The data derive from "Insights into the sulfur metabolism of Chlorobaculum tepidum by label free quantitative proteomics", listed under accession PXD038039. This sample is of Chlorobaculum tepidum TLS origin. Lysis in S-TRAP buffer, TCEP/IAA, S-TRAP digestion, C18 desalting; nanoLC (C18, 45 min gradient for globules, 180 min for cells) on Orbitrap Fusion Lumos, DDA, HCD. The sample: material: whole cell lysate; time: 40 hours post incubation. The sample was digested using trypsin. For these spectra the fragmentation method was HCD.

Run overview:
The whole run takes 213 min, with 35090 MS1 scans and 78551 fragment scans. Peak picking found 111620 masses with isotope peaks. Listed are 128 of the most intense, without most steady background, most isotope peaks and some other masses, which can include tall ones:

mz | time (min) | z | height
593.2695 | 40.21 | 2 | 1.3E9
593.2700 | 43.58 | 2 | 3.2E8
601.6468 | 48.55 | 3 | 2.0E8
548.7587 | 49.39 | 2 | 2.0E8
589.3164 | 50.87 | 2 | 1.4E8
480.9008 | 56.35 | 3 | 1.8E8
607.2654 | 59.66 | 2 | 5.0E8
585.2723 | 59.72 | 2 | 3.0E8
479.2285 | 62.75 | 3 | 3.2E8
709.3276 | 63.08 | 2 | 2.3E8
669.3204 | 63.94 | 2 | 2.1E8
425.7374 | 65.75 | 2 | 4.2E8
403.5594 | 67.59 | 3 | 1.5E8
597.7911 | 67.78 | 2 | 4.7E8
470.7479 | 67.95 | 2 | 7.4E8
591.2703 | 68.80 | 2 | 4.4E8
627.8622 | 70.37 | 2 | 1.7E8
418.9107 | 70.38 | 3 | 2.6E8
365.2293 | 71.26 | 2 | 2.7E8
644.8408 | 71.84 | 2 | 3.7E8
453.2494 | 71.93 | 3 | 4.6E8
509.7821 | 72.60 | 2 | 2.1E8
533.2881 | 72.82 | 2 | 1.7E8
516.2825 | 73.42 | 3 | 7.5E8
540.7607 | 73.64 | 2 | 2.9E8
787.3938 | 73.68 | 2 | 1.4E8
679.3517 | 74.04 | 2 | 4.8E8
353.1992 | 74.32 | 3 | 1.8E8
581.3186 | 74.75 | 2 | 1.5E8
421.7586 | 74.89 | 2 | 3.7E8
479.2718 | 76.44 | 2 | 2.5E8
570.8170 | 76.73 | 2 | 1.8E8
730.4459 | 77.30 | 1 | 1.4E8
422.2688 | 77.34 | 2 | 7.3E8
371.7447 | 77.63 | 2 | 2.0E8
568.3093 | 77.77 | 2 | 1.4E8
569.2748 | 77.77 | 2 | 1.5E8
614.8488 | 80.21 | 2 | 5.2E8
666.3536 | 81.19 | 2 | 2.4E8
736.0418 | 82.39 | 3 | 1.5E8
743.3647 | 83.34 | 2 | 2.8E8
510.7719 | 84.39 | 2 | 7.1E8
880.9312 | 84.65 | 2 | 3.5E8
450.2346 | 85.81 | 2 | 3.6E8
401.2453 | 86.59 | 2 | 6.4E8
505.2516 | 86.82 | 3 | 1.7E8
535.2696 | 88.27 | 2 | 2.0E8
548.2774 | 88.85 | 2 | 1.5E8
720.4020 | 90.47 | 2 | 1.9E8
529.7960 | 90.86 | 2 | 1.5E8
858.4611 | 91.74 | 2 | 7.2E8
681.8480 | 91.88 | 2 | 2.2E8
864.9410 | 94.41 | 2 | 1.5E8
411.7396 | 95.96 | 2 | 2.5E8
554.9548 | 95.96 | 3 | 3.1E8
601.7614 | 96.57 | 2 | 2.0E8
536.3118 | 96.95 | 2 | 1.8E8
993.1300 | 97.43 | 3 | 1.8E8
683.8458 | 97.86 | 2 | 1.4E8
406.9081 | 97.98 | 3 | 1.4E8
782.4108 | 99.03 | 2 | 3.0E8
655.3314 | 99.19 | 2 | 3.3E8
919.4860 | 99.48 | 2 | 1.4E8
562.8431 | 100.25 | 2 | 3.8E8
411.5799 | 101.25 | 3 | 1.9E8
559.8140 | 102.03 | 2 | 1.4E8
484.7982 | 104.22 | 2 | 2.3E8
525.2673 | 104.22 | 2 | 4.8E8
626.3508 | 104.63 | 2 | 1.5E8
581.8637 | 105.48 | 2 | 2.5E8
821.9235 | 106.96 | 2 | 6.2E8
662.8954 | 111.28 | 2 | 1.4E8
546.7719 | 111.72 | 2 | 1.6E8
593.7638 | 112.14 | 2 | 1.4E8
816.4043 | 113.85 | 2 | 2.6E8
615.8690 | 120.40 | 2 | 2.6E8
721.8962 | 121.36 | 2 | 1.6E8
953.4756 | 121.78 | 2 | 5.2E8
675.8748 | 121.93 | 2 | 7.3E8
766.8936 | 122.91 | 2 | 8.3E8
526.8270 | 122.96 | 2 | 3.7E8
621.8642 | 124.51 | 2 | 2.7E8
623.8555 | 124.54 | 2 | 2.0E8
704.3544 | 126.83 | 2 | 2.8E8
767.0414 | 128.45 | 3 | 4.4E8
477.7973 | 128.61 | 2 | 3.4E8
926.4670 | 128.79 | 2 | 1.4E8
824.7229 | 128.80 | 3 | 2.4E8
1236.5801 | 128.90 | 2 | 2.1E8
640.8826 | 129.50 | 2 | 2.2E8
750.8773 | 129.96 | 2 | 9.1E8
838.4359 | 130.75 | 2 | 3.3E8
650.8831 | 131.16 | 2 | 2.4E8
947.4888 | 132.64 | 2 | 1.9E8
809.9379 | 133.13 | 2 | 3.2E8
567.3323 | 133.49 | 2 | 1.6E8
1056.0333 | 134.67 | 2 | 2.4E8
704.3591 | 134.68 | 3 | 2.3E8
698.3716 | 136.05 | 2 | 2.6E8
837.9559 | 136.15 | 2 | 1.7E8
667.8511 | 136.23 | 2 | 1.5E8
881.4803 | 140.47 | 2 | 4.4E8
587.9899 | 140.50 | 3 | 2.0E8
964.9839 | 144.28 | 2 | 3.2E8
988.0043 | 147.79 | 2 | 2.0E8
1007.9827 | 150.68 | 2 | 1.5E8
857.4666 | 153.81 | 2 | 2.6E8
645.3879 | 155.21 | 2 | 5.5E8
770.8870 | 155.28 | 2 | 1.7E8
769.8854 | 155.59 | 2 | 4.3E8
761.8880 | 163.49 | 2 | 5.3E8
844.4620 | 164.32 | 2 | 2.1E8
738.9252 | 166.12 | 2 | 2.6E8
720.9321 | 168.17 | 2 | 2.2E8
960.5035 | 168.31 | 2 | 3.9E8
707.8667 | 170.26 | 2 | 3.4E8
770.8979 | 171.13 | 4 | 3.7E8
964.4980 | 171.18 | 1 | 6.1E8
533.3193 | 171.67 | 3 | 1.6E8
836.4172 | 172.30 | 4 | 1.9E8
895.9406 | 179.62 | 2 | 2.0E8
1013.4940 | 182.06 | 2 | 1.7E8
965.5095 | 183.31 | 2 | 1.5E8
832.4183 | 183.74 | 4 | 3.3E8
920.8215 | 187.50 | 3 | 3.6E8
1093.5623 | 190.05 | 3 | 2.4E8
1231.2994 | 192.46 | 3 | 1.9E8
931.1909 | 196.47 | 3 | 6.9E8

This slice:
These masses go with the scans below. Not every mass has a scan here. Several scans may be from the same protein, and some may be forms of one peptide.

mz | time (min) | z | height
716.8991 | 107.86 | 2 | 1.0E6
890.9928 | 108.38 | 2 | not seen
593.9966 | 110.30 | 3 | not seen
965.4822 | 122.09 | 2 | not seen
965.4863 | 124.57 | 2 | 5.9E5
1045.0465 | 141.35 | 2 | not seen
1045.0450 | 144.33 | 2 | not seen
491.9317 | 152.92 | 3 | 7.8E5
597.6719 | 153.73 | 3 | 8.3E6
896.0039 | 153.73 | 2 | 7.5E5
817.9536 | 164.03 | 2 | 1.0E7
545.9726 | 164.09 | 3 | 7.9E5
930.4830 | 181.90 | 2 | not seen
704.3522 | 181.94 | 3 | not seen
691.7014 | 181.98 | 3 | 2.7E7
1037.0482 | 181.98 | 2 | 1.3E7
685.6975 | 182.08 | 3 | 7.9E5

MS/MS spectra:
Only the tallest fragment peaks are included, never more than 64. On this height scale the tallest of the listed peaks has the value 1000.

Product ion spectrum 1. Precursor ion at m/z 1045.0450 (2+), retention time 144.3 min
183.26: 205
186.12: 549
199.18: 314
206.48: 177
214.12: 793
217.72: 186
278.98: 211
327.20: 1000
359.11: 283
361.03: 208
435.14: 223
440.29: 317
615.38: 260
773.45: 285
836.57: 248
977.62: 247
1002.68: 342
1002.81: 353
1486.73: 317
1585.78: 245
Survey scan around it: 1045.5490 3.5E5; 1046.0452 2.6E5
Peaks accounted for: 327.20 b3, 214.12 b2, 186.12 a2, 440.29 b4, 1486.73 y15-CH4SO, 773.45 y8, 615.38 y6
Putative peptide: NVLLVDDM(+15.99)IDTAGTIVNAAK
Match confidence: 0.90
Runners-up: -
Protein: Ribose-phosphate pyrophosphokinase (prs, Q8KCQ2)

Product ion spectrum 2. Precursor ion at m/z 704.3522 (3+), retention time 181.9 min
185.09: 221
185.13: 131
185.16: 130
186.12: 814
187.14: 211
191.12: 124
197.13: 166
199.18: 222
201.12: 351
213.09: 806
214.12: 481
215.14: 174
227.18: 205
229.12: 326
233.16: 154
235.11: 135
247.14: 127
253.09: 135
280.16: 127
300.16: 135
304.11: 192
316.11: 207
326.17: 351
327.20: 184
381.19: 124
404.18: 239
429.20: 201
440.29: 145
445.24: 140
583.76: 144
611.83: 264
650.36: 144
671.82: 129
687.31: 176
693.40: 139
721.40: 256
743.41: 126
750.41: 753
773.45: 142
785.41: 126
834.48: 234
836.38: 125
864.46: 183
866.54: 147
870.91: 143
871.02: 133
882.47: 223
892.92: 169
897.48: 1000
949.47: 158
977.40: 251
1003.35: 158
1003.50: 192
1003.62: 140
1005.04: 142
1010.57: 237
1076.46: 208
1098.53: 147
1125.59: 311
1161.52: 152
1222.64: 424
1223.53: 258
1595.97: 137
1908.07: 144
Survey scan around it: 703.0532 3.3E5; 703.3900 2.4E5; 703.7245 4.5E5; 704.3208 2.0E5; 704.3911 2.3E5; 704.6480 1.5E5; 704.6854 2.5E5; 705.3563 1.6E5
Peaks accounted for: 186.12 a2, 214.12 b2, 201.12 y2-NH3, 327.20 b3, 892.92 y17^2+, 949.47 y18^2+, 1098.53 y11, 440.29 b4, 773.45 y8, 671.82 y13^2+, 836.38 y16^2+
Putative peptide: NVLLVDDMIDTAGTIVNAAK plus a potassium ion in place of a proton (+37.956 Da), site not determined
Match confidence: 0.40
Runners-up: -
Protein: Ribose-phosphate pyrophosphokinase (prs, Q8KCQ2), if the peptide is right

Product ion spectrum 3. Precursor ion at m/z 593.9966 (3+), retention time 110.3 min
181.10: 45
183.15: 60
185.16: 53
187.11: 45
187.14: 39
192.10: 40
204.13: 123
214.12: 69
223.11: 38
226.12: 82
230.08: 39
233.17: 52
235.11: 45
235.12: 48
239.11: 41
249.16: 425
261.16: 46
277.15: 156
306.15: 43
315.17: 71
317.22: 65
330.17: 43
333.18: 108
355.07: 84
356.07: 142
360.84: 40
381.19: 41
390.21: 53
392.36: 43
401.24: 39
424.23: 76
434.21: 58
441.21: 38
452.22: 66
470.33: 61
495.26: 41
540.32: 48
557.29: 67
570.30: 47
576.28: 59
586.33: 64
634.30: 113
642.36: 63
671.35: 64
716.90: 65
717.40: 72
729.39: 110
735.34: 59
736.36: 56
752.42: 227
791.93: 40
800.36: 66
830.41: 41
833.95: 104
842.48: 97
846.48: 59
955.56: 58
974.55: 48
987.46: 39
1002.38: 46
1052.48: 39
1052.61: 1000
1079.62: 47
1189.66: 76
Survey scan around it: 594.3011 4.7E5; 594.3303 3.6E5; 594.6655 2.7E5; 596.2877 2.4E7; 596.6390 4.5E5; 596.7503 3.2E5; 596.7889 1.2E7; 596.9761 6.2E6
Peaks accounted for: 1052.61 y10, 249.16 a2, 752.42 y15^2+, 277.15 b2, 729.39 y7, 833.95 y16^2+, 842.48 y8, 226.12 int(GPA), 1189.66 y11, 717.40 y14^2+ M+1, 315.17 int(AAAT), 214.12 int(AAA), 716.90 y14^2+, 586.33 y11-H2O^2+, 642.36 y6, 955.56 y9, 235.12 int(HP), 235.11 int(YA), 381.19 int(AATH), 239.11 int(TH)
Putative peptide: IYAAATHPILSGPAIER
Match confidence: 0.99
Runners-up: -
Protein: Ribose-phosphate pyrophosphokinase (prs, Q8KCQ2)

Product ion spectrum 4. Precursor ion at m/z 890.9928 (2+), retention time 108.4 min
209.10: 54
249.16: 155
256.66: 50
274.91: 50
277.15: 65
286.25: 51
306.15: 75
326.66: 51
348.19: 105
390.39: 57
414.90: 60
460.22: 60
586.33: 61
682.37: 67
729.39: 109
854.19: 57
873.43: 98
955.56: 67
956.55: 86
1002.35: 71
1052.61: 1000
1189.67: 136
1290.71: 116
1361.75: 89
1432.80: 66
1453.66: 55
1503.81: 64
Peaks accounted for: 1052.61 y10, 249.16 a2, 1189.67 y11, 1290.71 y12, 729.39 y7, 348.19 b3, 1361.75 y13, 306.15 int(YAA), 682.37 b14^2+, 955.56 y9, 1432.80 y14, 277.15 b2, 1503.81 y15, 586.33 y11-H2O^2+
Putative peptide: IYAAATHPILSGPAIER picked at isotope +1
Match confidence: 0.99
Runners-up: -
Protein: Ribose-phosphate pyrophosphokinase (prs, Q8KCQ2)

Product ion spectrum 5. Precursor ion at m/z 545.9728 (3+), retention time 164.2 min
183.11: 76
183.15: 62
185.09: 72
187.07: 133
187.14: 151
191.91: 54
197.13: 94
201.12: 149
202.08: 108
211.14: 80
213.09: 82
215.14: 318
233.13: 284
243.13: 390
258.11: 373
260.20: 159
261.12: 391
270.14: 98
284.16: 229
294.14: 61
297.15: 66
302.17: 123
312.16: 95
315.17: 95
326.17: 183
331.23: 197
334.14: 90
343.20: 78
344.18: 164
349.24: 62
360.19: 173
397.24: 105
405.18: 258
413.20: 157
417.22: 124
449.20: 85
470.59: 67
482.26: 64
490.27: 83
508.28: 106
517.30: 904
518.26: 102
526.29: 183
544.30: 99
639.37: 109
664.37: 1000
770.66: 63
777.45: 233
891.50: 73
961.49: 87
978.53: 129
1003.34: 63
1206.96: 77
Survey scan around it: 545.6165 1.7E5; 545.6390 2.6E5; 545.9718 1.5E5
Peaks accounted for: 664.37 y6, 517.30 y5, 243.13 b2, 258.11 int(GEA), 215.14 a2, 405.18 int(FGEA), 777.45 y7, 284.16 int(TVT-H2O), 331.23 y3, 326.17 b3-H2O, 526.29 b5-H2O, 344.18 b3, 260.20 y2, 201.12 int(TV), 187.07 int(GE), 978.53 y9, 302.17 int(TVT), 639.37 b6-H2O, 202.08 int(SN), 544.30 b5, 315.17 int(ISN), 334.14 int(FGE), 961.49 y9-NH3, 183.11 int(TV-H2O), 891.50 y8, 297.15 int(ISN-H2O)
Putative peptide: IETVTISNLFGEAIK picked at isotope +1
Match confidence: 0.99
Runners-up: -
Protein: Ribose-phosphate pyrophosphokinase (prs, Q8KCQ2)

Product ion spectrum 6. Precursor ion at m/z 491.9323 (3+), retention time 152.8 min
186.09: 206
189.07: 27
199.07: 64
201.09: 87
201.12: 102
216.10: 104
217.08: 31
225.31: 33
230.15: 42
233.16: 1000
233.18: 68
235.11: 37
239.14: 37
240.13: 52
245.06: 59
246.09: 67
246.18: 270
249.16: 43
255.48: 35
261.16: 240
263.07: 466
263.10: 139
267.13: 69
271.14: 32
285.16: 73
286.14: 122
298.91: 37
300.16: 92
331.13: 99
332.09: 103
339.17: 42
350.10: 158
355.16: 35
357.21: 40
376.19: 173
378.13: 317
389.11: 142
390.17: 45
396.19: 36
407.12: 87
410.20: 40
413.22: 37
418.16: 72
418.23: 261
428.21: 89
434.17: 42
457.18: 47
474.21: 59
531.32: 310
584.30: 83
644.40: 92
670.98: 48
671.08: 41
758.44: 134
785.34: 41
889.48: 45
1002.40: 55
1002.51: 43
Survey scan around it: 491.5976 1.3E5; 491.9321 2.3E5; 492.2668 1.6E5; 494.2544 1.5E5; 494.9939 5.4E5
Peaks accounted for: 531.32 y5, 246.18 y2, 418.23 y4, 186.09 b2, 758.44 y7, 286.14 int(IGD), 644.40 y6, 300.16 int(VAE), 584.30 b6, 285.16 b3, 474.21 int(EVMN), 889.48 y8, 339.17 b4-NH3
Putative peptide: ANVAEVMNIIGDVK picked at isotope +1
Match confidence: 0.99
Runners-up: -
Protein: Ribose-phosphate pyrophosphokinase (prs, Q8KCQ2)

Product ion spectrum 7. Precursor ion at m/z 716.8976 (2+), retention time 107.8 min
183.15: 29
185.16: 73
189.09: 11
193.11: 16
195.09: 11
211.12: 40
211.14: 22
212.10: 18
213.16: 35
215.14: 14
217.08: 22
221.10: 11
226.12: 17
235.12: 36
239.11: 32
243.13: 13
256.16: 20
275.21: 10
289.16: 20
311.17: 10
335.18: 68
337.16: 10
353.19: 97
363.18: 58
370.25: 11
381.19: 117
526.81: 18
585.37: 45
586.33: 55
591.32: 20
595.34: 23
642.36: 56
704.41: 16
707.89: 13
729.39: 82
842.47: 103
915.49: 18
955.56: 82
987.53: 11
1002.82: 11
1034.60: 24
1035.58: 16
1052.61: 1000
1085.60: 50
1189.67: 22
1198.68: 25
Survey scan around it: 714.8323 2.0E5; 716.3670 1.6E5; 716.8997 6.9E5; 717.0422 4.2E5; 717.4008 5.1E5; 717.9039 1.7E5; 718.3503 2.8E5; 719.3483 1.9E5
Compared with scan 3, this peptide measures about 347.19 Da lighter. Shared peaks include scan 3's y6, y7, y8, y9, y10 and y11.
Peaks accounted for: 1052.61 y10, 381.19 b4, 842.47 y8, 353.19 a4, 729.39 y7, 955.56 y9, 363.18 b4-H2O, 642.36 y6, 586.33 y11-H2O^2+, 211.12 int(TH-CO), 235.12 int(HP), 239.11 int(TH), 183.15 int(PI-CO), 1034.60 y10-H2O, 595.34 y11^2+, 211.14 int(PI), 1189.67 y11, 591.32 b6, 526.81 y10^2+, 226.12 b3-H2O, 704.41 b7, 1035.58 y10-NH3, 215.14 int(IE-CO), 707.89 precursor-H2O^2+, 243.13 int(IE), 221.10 int(TH-H2O)
Putative peptide: AATHPILSGPAIER
Match confidence: 0.90
Runners-up: -
Protein: Ribose-phosphate pyrophosphokinase (prs, Q8KCQ2)

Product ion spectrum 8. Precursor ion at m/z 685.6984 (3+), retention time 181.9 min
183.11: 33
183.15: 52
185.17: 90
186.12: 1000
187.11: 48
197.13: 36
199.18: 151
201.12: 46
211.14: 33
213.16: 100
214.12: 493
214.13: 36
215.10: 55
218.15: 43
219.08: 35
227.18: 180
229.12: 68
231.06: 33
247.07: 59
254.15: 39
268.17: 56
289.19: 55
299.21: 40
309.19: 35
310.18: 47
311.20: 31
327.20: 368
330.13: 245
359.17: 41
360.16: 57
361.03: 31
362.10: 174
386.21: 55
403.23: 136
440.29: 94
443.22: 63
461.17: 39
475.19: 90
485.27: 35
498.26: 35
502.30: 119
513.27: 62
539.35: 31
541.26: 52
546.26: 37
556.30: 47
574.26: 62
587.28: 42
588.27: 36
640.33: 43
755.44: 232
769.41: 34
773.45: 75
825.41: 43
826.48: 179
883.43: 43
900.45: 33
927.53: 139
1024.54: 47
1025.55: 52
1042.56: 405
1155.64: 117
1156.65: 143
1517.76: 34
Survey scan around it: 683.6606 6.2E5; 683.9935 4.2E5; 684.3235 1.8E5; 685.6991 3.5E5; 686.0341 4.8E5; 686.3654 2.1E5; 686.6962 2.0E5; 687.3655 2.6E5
Against scan 1, the neutral mass is about 34.00 Da lighter. Shared peaks include that scan's b2, b3 and b4.
Peaks accounted for: 186.12 a2, 214.12 b2, 1042.56 y11, 327.20 b3, 330.13 int(VDD), 755.44 y8, 227.18 int(LL), 826.48 y9, 362.10 int(DDM), 199.18 int(LL-CO), 1156.65 y12 M+1, 927.53 y10, 403.23 y4, 502.30 y5, 1155.64 y12, 213.16 int(VL), 440.29 b4, 185.17 int(VL-CO), 475.19 int(DDMI), 229.12 int(ID), 443.22 int(LVDD), 513.27 y11-NH3^2+, 247.07 int(DM), 360.16 int(DMI), 386.21 y4-NH3, 215.10 int(VD), 289.19 y3, 1025.55 y11-H2O M+1, 187.11 int(VD-CO), 310.18 b3-NH3, 1024.54 y11-H2O, 201.12 y2-NH3, 883.43 b8-NH3, 218.15 y2, 299.21 a3, 254.15 int(GT(-18.01)I), 461.17 int(VDDM), 197.13 int(T(-18.01)I), 219.08 int(DM-CO), 309.19 b3-H2O, 485.27 y5-NH3, 769.41 b7, 900.45 b8, 231.06 int(DD), 539.35 b5
Putative peptide: NVLLVDDMIDTAGT(-18.01)IVNAAK
Match confidence: 0.80
Runners-up: -
Protein: Ribose-phosphate pyrophosphokinase (prs, Q8KCQ2), if the peptide is right

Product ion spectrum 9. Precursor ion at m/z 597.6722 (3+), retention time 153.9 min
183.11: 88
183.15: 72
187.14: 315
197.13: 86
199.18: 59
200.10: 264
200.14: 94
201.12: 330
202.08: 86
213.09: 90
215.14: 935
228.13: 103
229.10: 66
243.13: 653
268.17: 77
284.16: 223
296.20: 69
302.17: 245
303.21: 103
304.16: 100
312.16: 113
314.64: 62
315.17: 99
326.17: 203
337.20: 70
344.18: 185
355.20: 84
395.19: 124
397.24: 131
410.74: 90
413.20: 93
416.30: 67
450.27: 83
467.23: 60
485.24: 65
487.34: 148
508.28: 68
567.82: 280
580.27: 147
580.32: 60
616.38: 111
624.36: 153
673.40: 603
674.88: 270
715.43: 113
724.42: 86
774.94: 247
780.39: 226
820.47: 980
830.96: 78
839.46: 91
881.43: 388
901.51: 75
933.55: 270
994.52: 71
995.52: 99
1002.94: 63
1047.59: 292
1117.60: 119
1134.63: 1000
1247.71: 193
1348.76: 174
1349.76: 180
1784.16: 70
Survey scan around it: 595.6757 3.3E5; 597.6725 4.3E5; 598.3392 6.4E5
Peaks accounted for: 1134.63 y10, 820.47 y7, 215.14 a2, 243.13 b2, 673.40 y6, 201.12 int(TV), 1047.59 y9, 567.82 y10^2+, 674.88 y12^2+, 933.55 y8, 774.94 y14^2+, 302.17 int(TVT), 284.16 int(TVT-H2O), 326.17 b3-H2O, 1247.71 y11, 344.18 b3, 1349.76 y12 M+1, 1348.76 y12, 624.36 y11^2+, 487.34 y4, 1117.60 y10-NH3, 616.38 y5, 303.21 y2, 228.13 int(NL), 315.17 int(ISN), 200.14 y3-NH3^2+, 839.46 y15^2+, 410.74 y7^2+, 183.11 int(TV-H2O), 202.08 int(SN), 724.42 y13^2+, 337.20 y6^2+, 416.30 y3
Putative peptide: IETVTISNLFGEAIKR
Match confidence: 0.99
Runners-up: -
Protein: Ribose-phosphate pyrophosphokinase (prs, Q8KCQ2)

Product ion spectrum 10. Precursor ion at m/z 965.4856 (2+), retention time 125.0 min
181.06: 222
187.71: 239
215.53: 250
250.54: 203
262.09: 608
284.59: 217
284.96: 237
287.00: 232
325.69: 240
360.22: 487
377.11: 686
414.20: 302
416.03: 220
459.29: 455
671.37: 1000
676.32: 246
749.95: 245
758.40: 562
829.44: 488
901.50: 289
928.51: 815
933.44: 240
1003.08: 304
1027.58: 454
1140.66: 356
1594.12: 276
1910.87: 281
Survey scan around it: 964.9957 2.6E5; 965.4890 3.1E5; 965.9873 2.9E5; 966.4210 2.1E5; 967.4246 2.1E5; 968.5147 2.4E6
Peaks accounted for: 671.37 y7, 928.51 y10, 377.11 b3, 262.09 b2, 758.40 y8, 829.44 y9, 360.22 y4, 459.29 y5, 1027.58 y11, 1140.66 y12, 414.20 int(IADN)
Putative peptide: NM(+15.99)DIADNLVVASPDVGGVK
Match confidence: 0.99
Runners-up: -
Protein: Ribose-phosphate pyrophosphokinase (prs, Q8KCQ2)

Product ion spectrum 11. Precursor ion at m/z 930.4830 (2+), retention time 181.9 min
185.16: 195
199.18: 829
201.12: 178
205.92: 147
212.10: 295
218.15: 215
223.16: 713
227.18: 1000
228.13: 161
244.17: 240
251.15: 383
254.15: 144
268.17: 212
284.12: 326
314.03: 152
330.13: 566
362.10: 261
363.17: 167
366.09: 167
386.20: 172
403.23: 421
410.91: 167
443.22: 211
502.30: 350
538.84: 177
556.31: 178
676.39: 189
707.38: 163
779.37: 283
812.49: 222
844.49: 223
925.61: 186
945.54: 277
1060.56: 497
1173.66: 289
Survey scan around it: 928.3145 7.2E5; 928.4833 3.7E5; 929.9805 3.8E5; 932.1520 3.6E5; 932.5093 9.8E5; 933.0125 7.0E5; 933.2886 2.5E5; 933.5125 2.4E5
Peaks accounted for: 227.18 b2, 199.18 a2, 330.13 int(VDD), 1060.56 y11, 403.23 y4, 502.30 y5, 1173.66 y12, 945.54 y10, 362.10 int(DDM), 844.49 y9, 218.15 y2, 443.22 int(LVDD), 201.12 y2-NH3, 556.31 b5, 386.20 y4-NH3
Putative peptide: LLVDDMIDTAGTIVNAAK
Match confidence: 0.90
Runners-up: -
Protein: Ribose-phosphate pyrophosphokinase (prs, Q8KCQ2)

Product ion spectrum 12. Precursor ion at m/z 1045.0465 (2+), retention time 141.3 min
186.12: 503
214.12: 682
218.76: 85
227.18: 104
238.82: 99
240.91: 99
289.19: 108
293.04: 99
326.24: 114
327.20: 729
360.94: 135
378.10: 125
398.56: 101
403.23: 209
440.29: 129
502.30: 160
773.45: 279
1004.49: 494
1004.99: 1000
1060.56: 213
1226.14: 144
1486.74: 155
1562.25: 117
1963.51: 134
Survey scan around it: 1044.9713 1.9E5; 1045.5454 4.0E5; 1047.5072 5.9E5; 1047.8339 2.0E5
Same precursor as scan 1, but 3 min earlier. Recurring here: scan 1's b2, b3, b4 and y8.
Peaks accounted for: 327.20 b3, 214.12 b2, 186.12 a2, 773.45 y8, 1060.56 y11, 403.23 y4, 502.30 y5, 1486.74 y15-CH4SO, 440.29 b4, 378.10 int(DDM(+15.99)), 326.24 int(VLL), 289.19 y3, 227.18 int(LL)
Putative peptide: NVLLVDDM(+15.99)IDTAGTIVNAAK
Match confidence: 0.90
Runners-up: -
Protein: Ribose-phosphate pyrophosphokinase (prs, Q8KCQ2)

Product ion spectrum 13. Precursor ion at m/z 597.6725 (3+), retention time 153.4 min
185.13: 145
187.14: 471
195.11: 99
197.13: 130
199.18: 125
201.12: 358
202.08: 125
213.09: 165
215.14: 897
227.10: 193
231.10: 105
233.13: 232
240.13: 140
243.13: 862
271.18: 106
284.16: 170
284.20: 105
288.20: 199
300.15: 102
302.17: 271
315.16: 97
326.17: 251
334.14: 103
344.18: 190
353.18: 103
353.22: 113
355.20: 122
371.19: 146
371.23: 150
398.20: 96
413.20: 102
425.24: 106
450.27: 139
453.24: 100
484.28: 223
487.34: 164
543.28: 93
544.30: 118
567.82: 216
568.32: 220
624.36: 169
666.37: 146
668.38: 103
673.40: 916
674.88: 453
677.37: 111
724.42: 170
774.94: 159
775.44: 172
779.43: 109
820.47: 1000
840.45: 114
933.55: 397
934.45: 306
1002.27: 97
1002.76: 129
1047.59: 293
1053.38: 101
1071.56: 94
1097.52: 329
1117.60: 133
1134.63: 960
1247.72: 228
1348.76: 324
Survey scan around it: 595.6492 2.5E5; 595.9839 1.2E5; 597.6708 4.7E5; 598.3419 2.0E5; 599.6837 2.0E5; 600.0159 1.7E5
The same precursor as scan 9. Recurring here: scan 9's y10, y10^2+, y11, y11^2+, y12, y12^2+, y13^2+ and y14^2+.
Peaks accounted for: 820.47 y7, 1134.63 y10, 673.40 y6, 215.14 a2, 243.13 b2, 674.88 y12^2+, 933.55 y8, 201.12 int(TV), 1348.76 y12, 1047.59 y9, 302.17 int(TVT), 326.17 b3-H2O, 1247.72 y11, 568.32 y10^2+ M+1, 567.82 y10^2+, 344.18 b3, 775.44 y14^2+ M+1, 284.16 int(TVT-H2O), 724.42 y13^2+, 624.36 y11^2+, 213.09 int(ET-H2O), 487.34 y4, 774.94 y14^2+, 371.19 int(GEAI), 666.37 y12-NH3^2+, 185.13 int(AI), 1117.60 y10-NH3, 202.08 int(SN), 544.30 b5, 840.45 b8-H2O, 425.24 b4-H2O, 231.10 int(ET), 334.14 int(FGE), 315.16 int(ISN)
Putative peptide: IETVTISNLFGEAIKR
Match confidence: 0.98
Runners-up: -
Protein: Ribose-phosphate pyrophosphokinase (prs, Q8KCQ2)

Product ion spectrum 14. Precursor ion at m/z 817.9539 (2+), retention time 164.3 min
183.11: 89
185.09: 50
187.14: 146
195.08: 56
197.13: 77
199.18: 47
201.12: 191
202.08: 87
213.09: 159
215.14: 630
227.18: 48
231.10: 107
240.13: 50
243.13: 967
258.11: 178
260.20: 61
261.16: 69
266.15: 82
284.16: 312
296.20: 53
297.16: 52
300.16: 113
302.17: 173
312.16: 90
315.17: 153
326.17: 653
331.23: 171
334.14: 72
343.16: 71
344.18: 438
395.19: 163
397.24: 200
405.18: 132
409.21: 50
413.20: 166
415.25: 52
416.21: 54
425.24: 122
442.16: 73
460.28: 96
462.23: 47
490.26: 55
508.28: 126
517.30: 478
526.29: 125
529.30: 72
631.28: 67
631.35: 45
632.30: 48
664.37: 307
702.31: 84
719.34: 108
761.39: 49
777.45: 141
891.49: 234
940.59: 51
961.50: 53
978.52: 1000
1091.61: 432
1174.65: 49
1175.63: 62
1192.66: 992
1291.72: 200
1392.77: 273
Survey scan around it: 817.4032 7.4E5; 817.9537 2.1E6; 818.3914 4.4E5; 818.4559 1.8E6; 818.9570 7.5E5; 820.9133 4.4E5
Compared with scan 9, this peptide measures about 156.10 Da lighter. Shared peaks include scan 9's b2 and b3. Shifted by that mass: that scan's y3 to 260.20 (y2 here), y4 to 331.23 (y3 here), y5 to 460.28 (y4 here), y6 to 517.30 (y5 here), y7 to 664.37 (y6 here).
Peaks accounted for: 978.52 y9, 1192.66 y11, 243.13 b2, 326.17 b3-H2O, 215.14 a2, 517.30 y5, 344.18 b3, 1091.61 y10, 284.16 int(TVT-H2O), 664.37 y6, 1392.77 y13, 891.49 y8, 1291.72 y12, 201.12 int(TV), 258.11 int(GEA), 302.17 int(TVT), 331.23 y3, 213.09 int(ET-H2O), 315.17 int(ISN), 777.45 y7, 405.18 int(FGEA), 526.29 b5-H2O, 425.24 b4-H2O, 231.10 int(ET), 460.28 y4, 183.11 int(TV-H2O), 202.08 int(SN), 334.14 int(FGE), 261.16 int(LF), 1175.63 b11, 260.20 y2, 416.21 int(TISN), 961.50 y9-NH3, 297.16 int(ISN-H2O), 415.25 int(TVTI), 1174.65 y11-H2O, 462.23 int(SNLF)
Putative peptide: IETVTISNLFGEAIK
Match confidence: 0.99
Runners-up: -
Protein: Ribose-phosphate pyrophosphokinase (prs, Q8KCQ2)

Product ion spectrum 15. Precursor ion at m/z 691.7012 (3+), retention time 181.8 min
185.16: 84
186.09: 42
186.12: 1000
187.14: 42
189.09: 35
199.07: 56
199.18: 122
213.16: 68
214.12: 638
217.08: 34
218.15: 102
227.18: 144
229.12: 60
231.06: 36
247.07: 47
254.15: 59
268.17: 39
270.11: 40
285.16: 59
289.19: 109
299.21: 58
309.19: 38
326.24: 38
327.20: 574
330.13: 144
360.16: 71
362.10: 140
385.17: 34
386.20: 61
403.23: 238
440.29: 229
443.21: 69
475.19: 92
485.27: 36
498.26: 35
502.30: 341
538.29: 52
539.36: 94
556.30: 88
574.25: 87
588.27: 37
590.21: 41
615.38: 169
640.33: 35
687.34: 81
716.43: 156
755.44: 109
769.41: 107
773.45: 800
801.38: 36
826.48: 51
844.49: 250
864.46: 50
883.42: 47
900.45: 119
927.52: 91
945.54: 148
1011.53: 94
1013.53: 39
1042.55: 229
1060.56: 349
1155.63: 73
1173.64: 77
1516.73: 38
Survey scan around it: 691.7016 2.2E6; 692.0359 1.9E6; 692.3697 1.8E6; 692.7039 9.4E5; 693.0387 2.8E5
Against scan 1, this peptide measures about 15.99 Da lighter. Recurring here: that scan's b2, b3, b4, y6 and y8.
Peaks accounted for: 186.12 a2, 773.45 y8, 214.12 b2, 327.20 b3, 1060.56 y11, 502.30 y5, 844.49 y9, 403.23 y4, 440.29 b4, 1042.55 y11-H2O, 615.38 y6, 716.43 y7, 945.54 y10, 330.13 int(VDD), 227.18 int(LL), 362.10 int(DDM), 199.18 int(LL-CO), 900.45 b8, 755.44 y8-H2O, 289.19 y3, 769.41 b7, 218.15 y2, 539.36 b5, 475.19 int(DDMI), 927.52 y10-H2O, 185.16 int(VL-CO), 1173.64 y12, 1155.63 y12-H2O, 360.16 int(DMI), 443.21 int(LVDD), 213.16 int(VL), 386.20 y4-NH3, 229.12 int(ID), 285.16 int(VNA), 299.21 a3, 199.07 int(DT-H2O), 826.48 y9-H2O, 883.42 b8-NH3, 247.07 int(DM), 186.09 int(NA), 1013.53 b9, 309.19 b3-H2O, 326.24 int(VLL), 1516.73 y15-H2O, 231.06 int(DD), 485.27 y5-NH3, 189.09 int(DT-CO), 217.08 int(DT)
Putative peptide: NVLLVDDMIDTAGTIVNAAK
Match confidence: 0.99
Runners-up: -
Protein: Ribose-phosphate pyrophosphokinase (prs, Q8KCQ2)

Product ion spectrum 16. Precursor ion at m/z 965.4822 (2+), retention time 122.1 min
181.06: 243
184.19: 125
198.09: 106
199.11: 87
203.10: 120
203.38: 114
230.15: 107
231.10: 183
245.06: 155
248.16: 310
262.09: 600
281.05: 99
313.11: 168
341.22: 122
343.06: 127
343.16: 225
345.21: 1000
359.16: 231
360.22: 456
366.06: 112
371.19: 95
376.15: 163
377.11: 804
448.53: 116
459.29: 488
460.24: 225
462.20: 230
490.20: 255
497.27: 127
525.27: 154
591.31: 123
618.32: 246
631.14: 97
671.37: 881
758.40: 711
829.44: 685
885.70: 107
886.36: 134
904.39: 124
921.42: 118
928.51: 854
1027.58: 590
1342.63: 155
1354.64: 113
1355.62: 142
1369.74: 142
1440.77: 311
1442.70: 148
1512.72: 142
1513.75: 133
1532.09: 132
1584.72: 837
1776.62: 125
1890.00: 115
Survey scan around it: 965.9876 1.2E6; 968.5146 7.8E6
Same precursor as scan 10, but 3 min earlier. Shared peaks include that scan's b3, y4, y5, y7, y8, y9, y10 and y11.
Peaks accounted for: 671.37 y7, 928.51 y10, 377.11 b3, 758.40 y8, 829.44 y9, 262.09 b2, 1027.58 y11, 459.29 y5, 360.22 y4, 1440.77 y15, 490.20 b4, 462.20 a4, 343.16 int(DNL), 313.11 b3-CH4SO, 376.15 int(M(+15.99)DI), 245.06 b2-NH3, 525.27 int(PDVGGV), 1369.74 y14, 886.36 b8-NH3, 198.09 b2-CH4SO
Putative peptide: NM(+15.99)DIADNLVVASPDVGGVK
Match confidence: 0.99
Runners-up: -
Protein: Ribose-phosphate pyrophosphokinase (prs, Q8KCQ2)

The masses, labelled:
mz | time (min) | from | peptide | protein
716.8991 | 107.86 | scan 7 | AATHPILSGPAIER | prs
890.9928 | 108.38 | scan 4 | IYAAATHPILSGPAIER picked at isotope +1 | prs
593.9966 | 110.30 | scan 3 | IYAAATHPILSGPAIER | prs
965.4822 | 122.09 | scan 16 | NM(+15.99)DIADNLVVASPDVGGVK | prs
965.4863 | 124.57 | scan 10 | NM(+15.99)DIADNLVVASPDVGGVK | prs
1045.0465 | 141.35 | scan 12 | NVLLVDDM(+15.99)IDTAGTIVNAAK | prs
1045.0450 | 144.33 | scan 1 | NVLLVDDM(+15.99)IDTAGTIVNAAK | prs
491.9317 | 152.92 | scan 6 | ANVAEVMNIIGDVK picked at isotope +1 | prs
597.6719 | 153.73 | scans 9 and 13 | IETVTISNLFGEAIKR | prs
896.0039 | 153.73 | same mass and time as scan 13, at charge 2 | IETVTISNLFGEAIKR | prs
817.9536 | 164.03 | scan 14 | IETVTISNLFGEAIK | prs
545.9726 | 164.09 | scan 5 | IETVTISNLFGEAIK picked at isotope +1 | prs
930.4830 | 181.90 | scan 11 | LLVDDMIDTAGTIVNAAK | prs
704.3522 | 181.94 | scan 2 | NVLLVDDMIDTAGTIVNAAK with a potassium ion in place of a proton (+37.956 Da); the site is not settled (only a guess) | prs, if the peptide is right
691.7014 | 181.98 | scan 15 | NVLLVDDMIDTAGTIVNAAK | prs
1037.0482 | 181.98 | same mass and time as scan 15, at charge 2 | NVLLVDDMIDTAGTIVNAAK | prs
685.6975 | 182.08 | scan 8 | NVLLVDDMIDTAGT(-18.01)IVNAAK (uncertain) | prs, if the peptide is right

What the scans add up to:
- Scans 1, 3, 4, 5, 6, 7, 9, 10, 11, 12, 13, 14, 15 and 16: 8 peptides of Ribose-phosphate pyrophosphokinase (prs, Q8KCQ2). These scans cover residues 157-175, 198-211, 214-233, 243-259 and 284-299 of its 323 residues. Scans 2 and 8 may belong here too.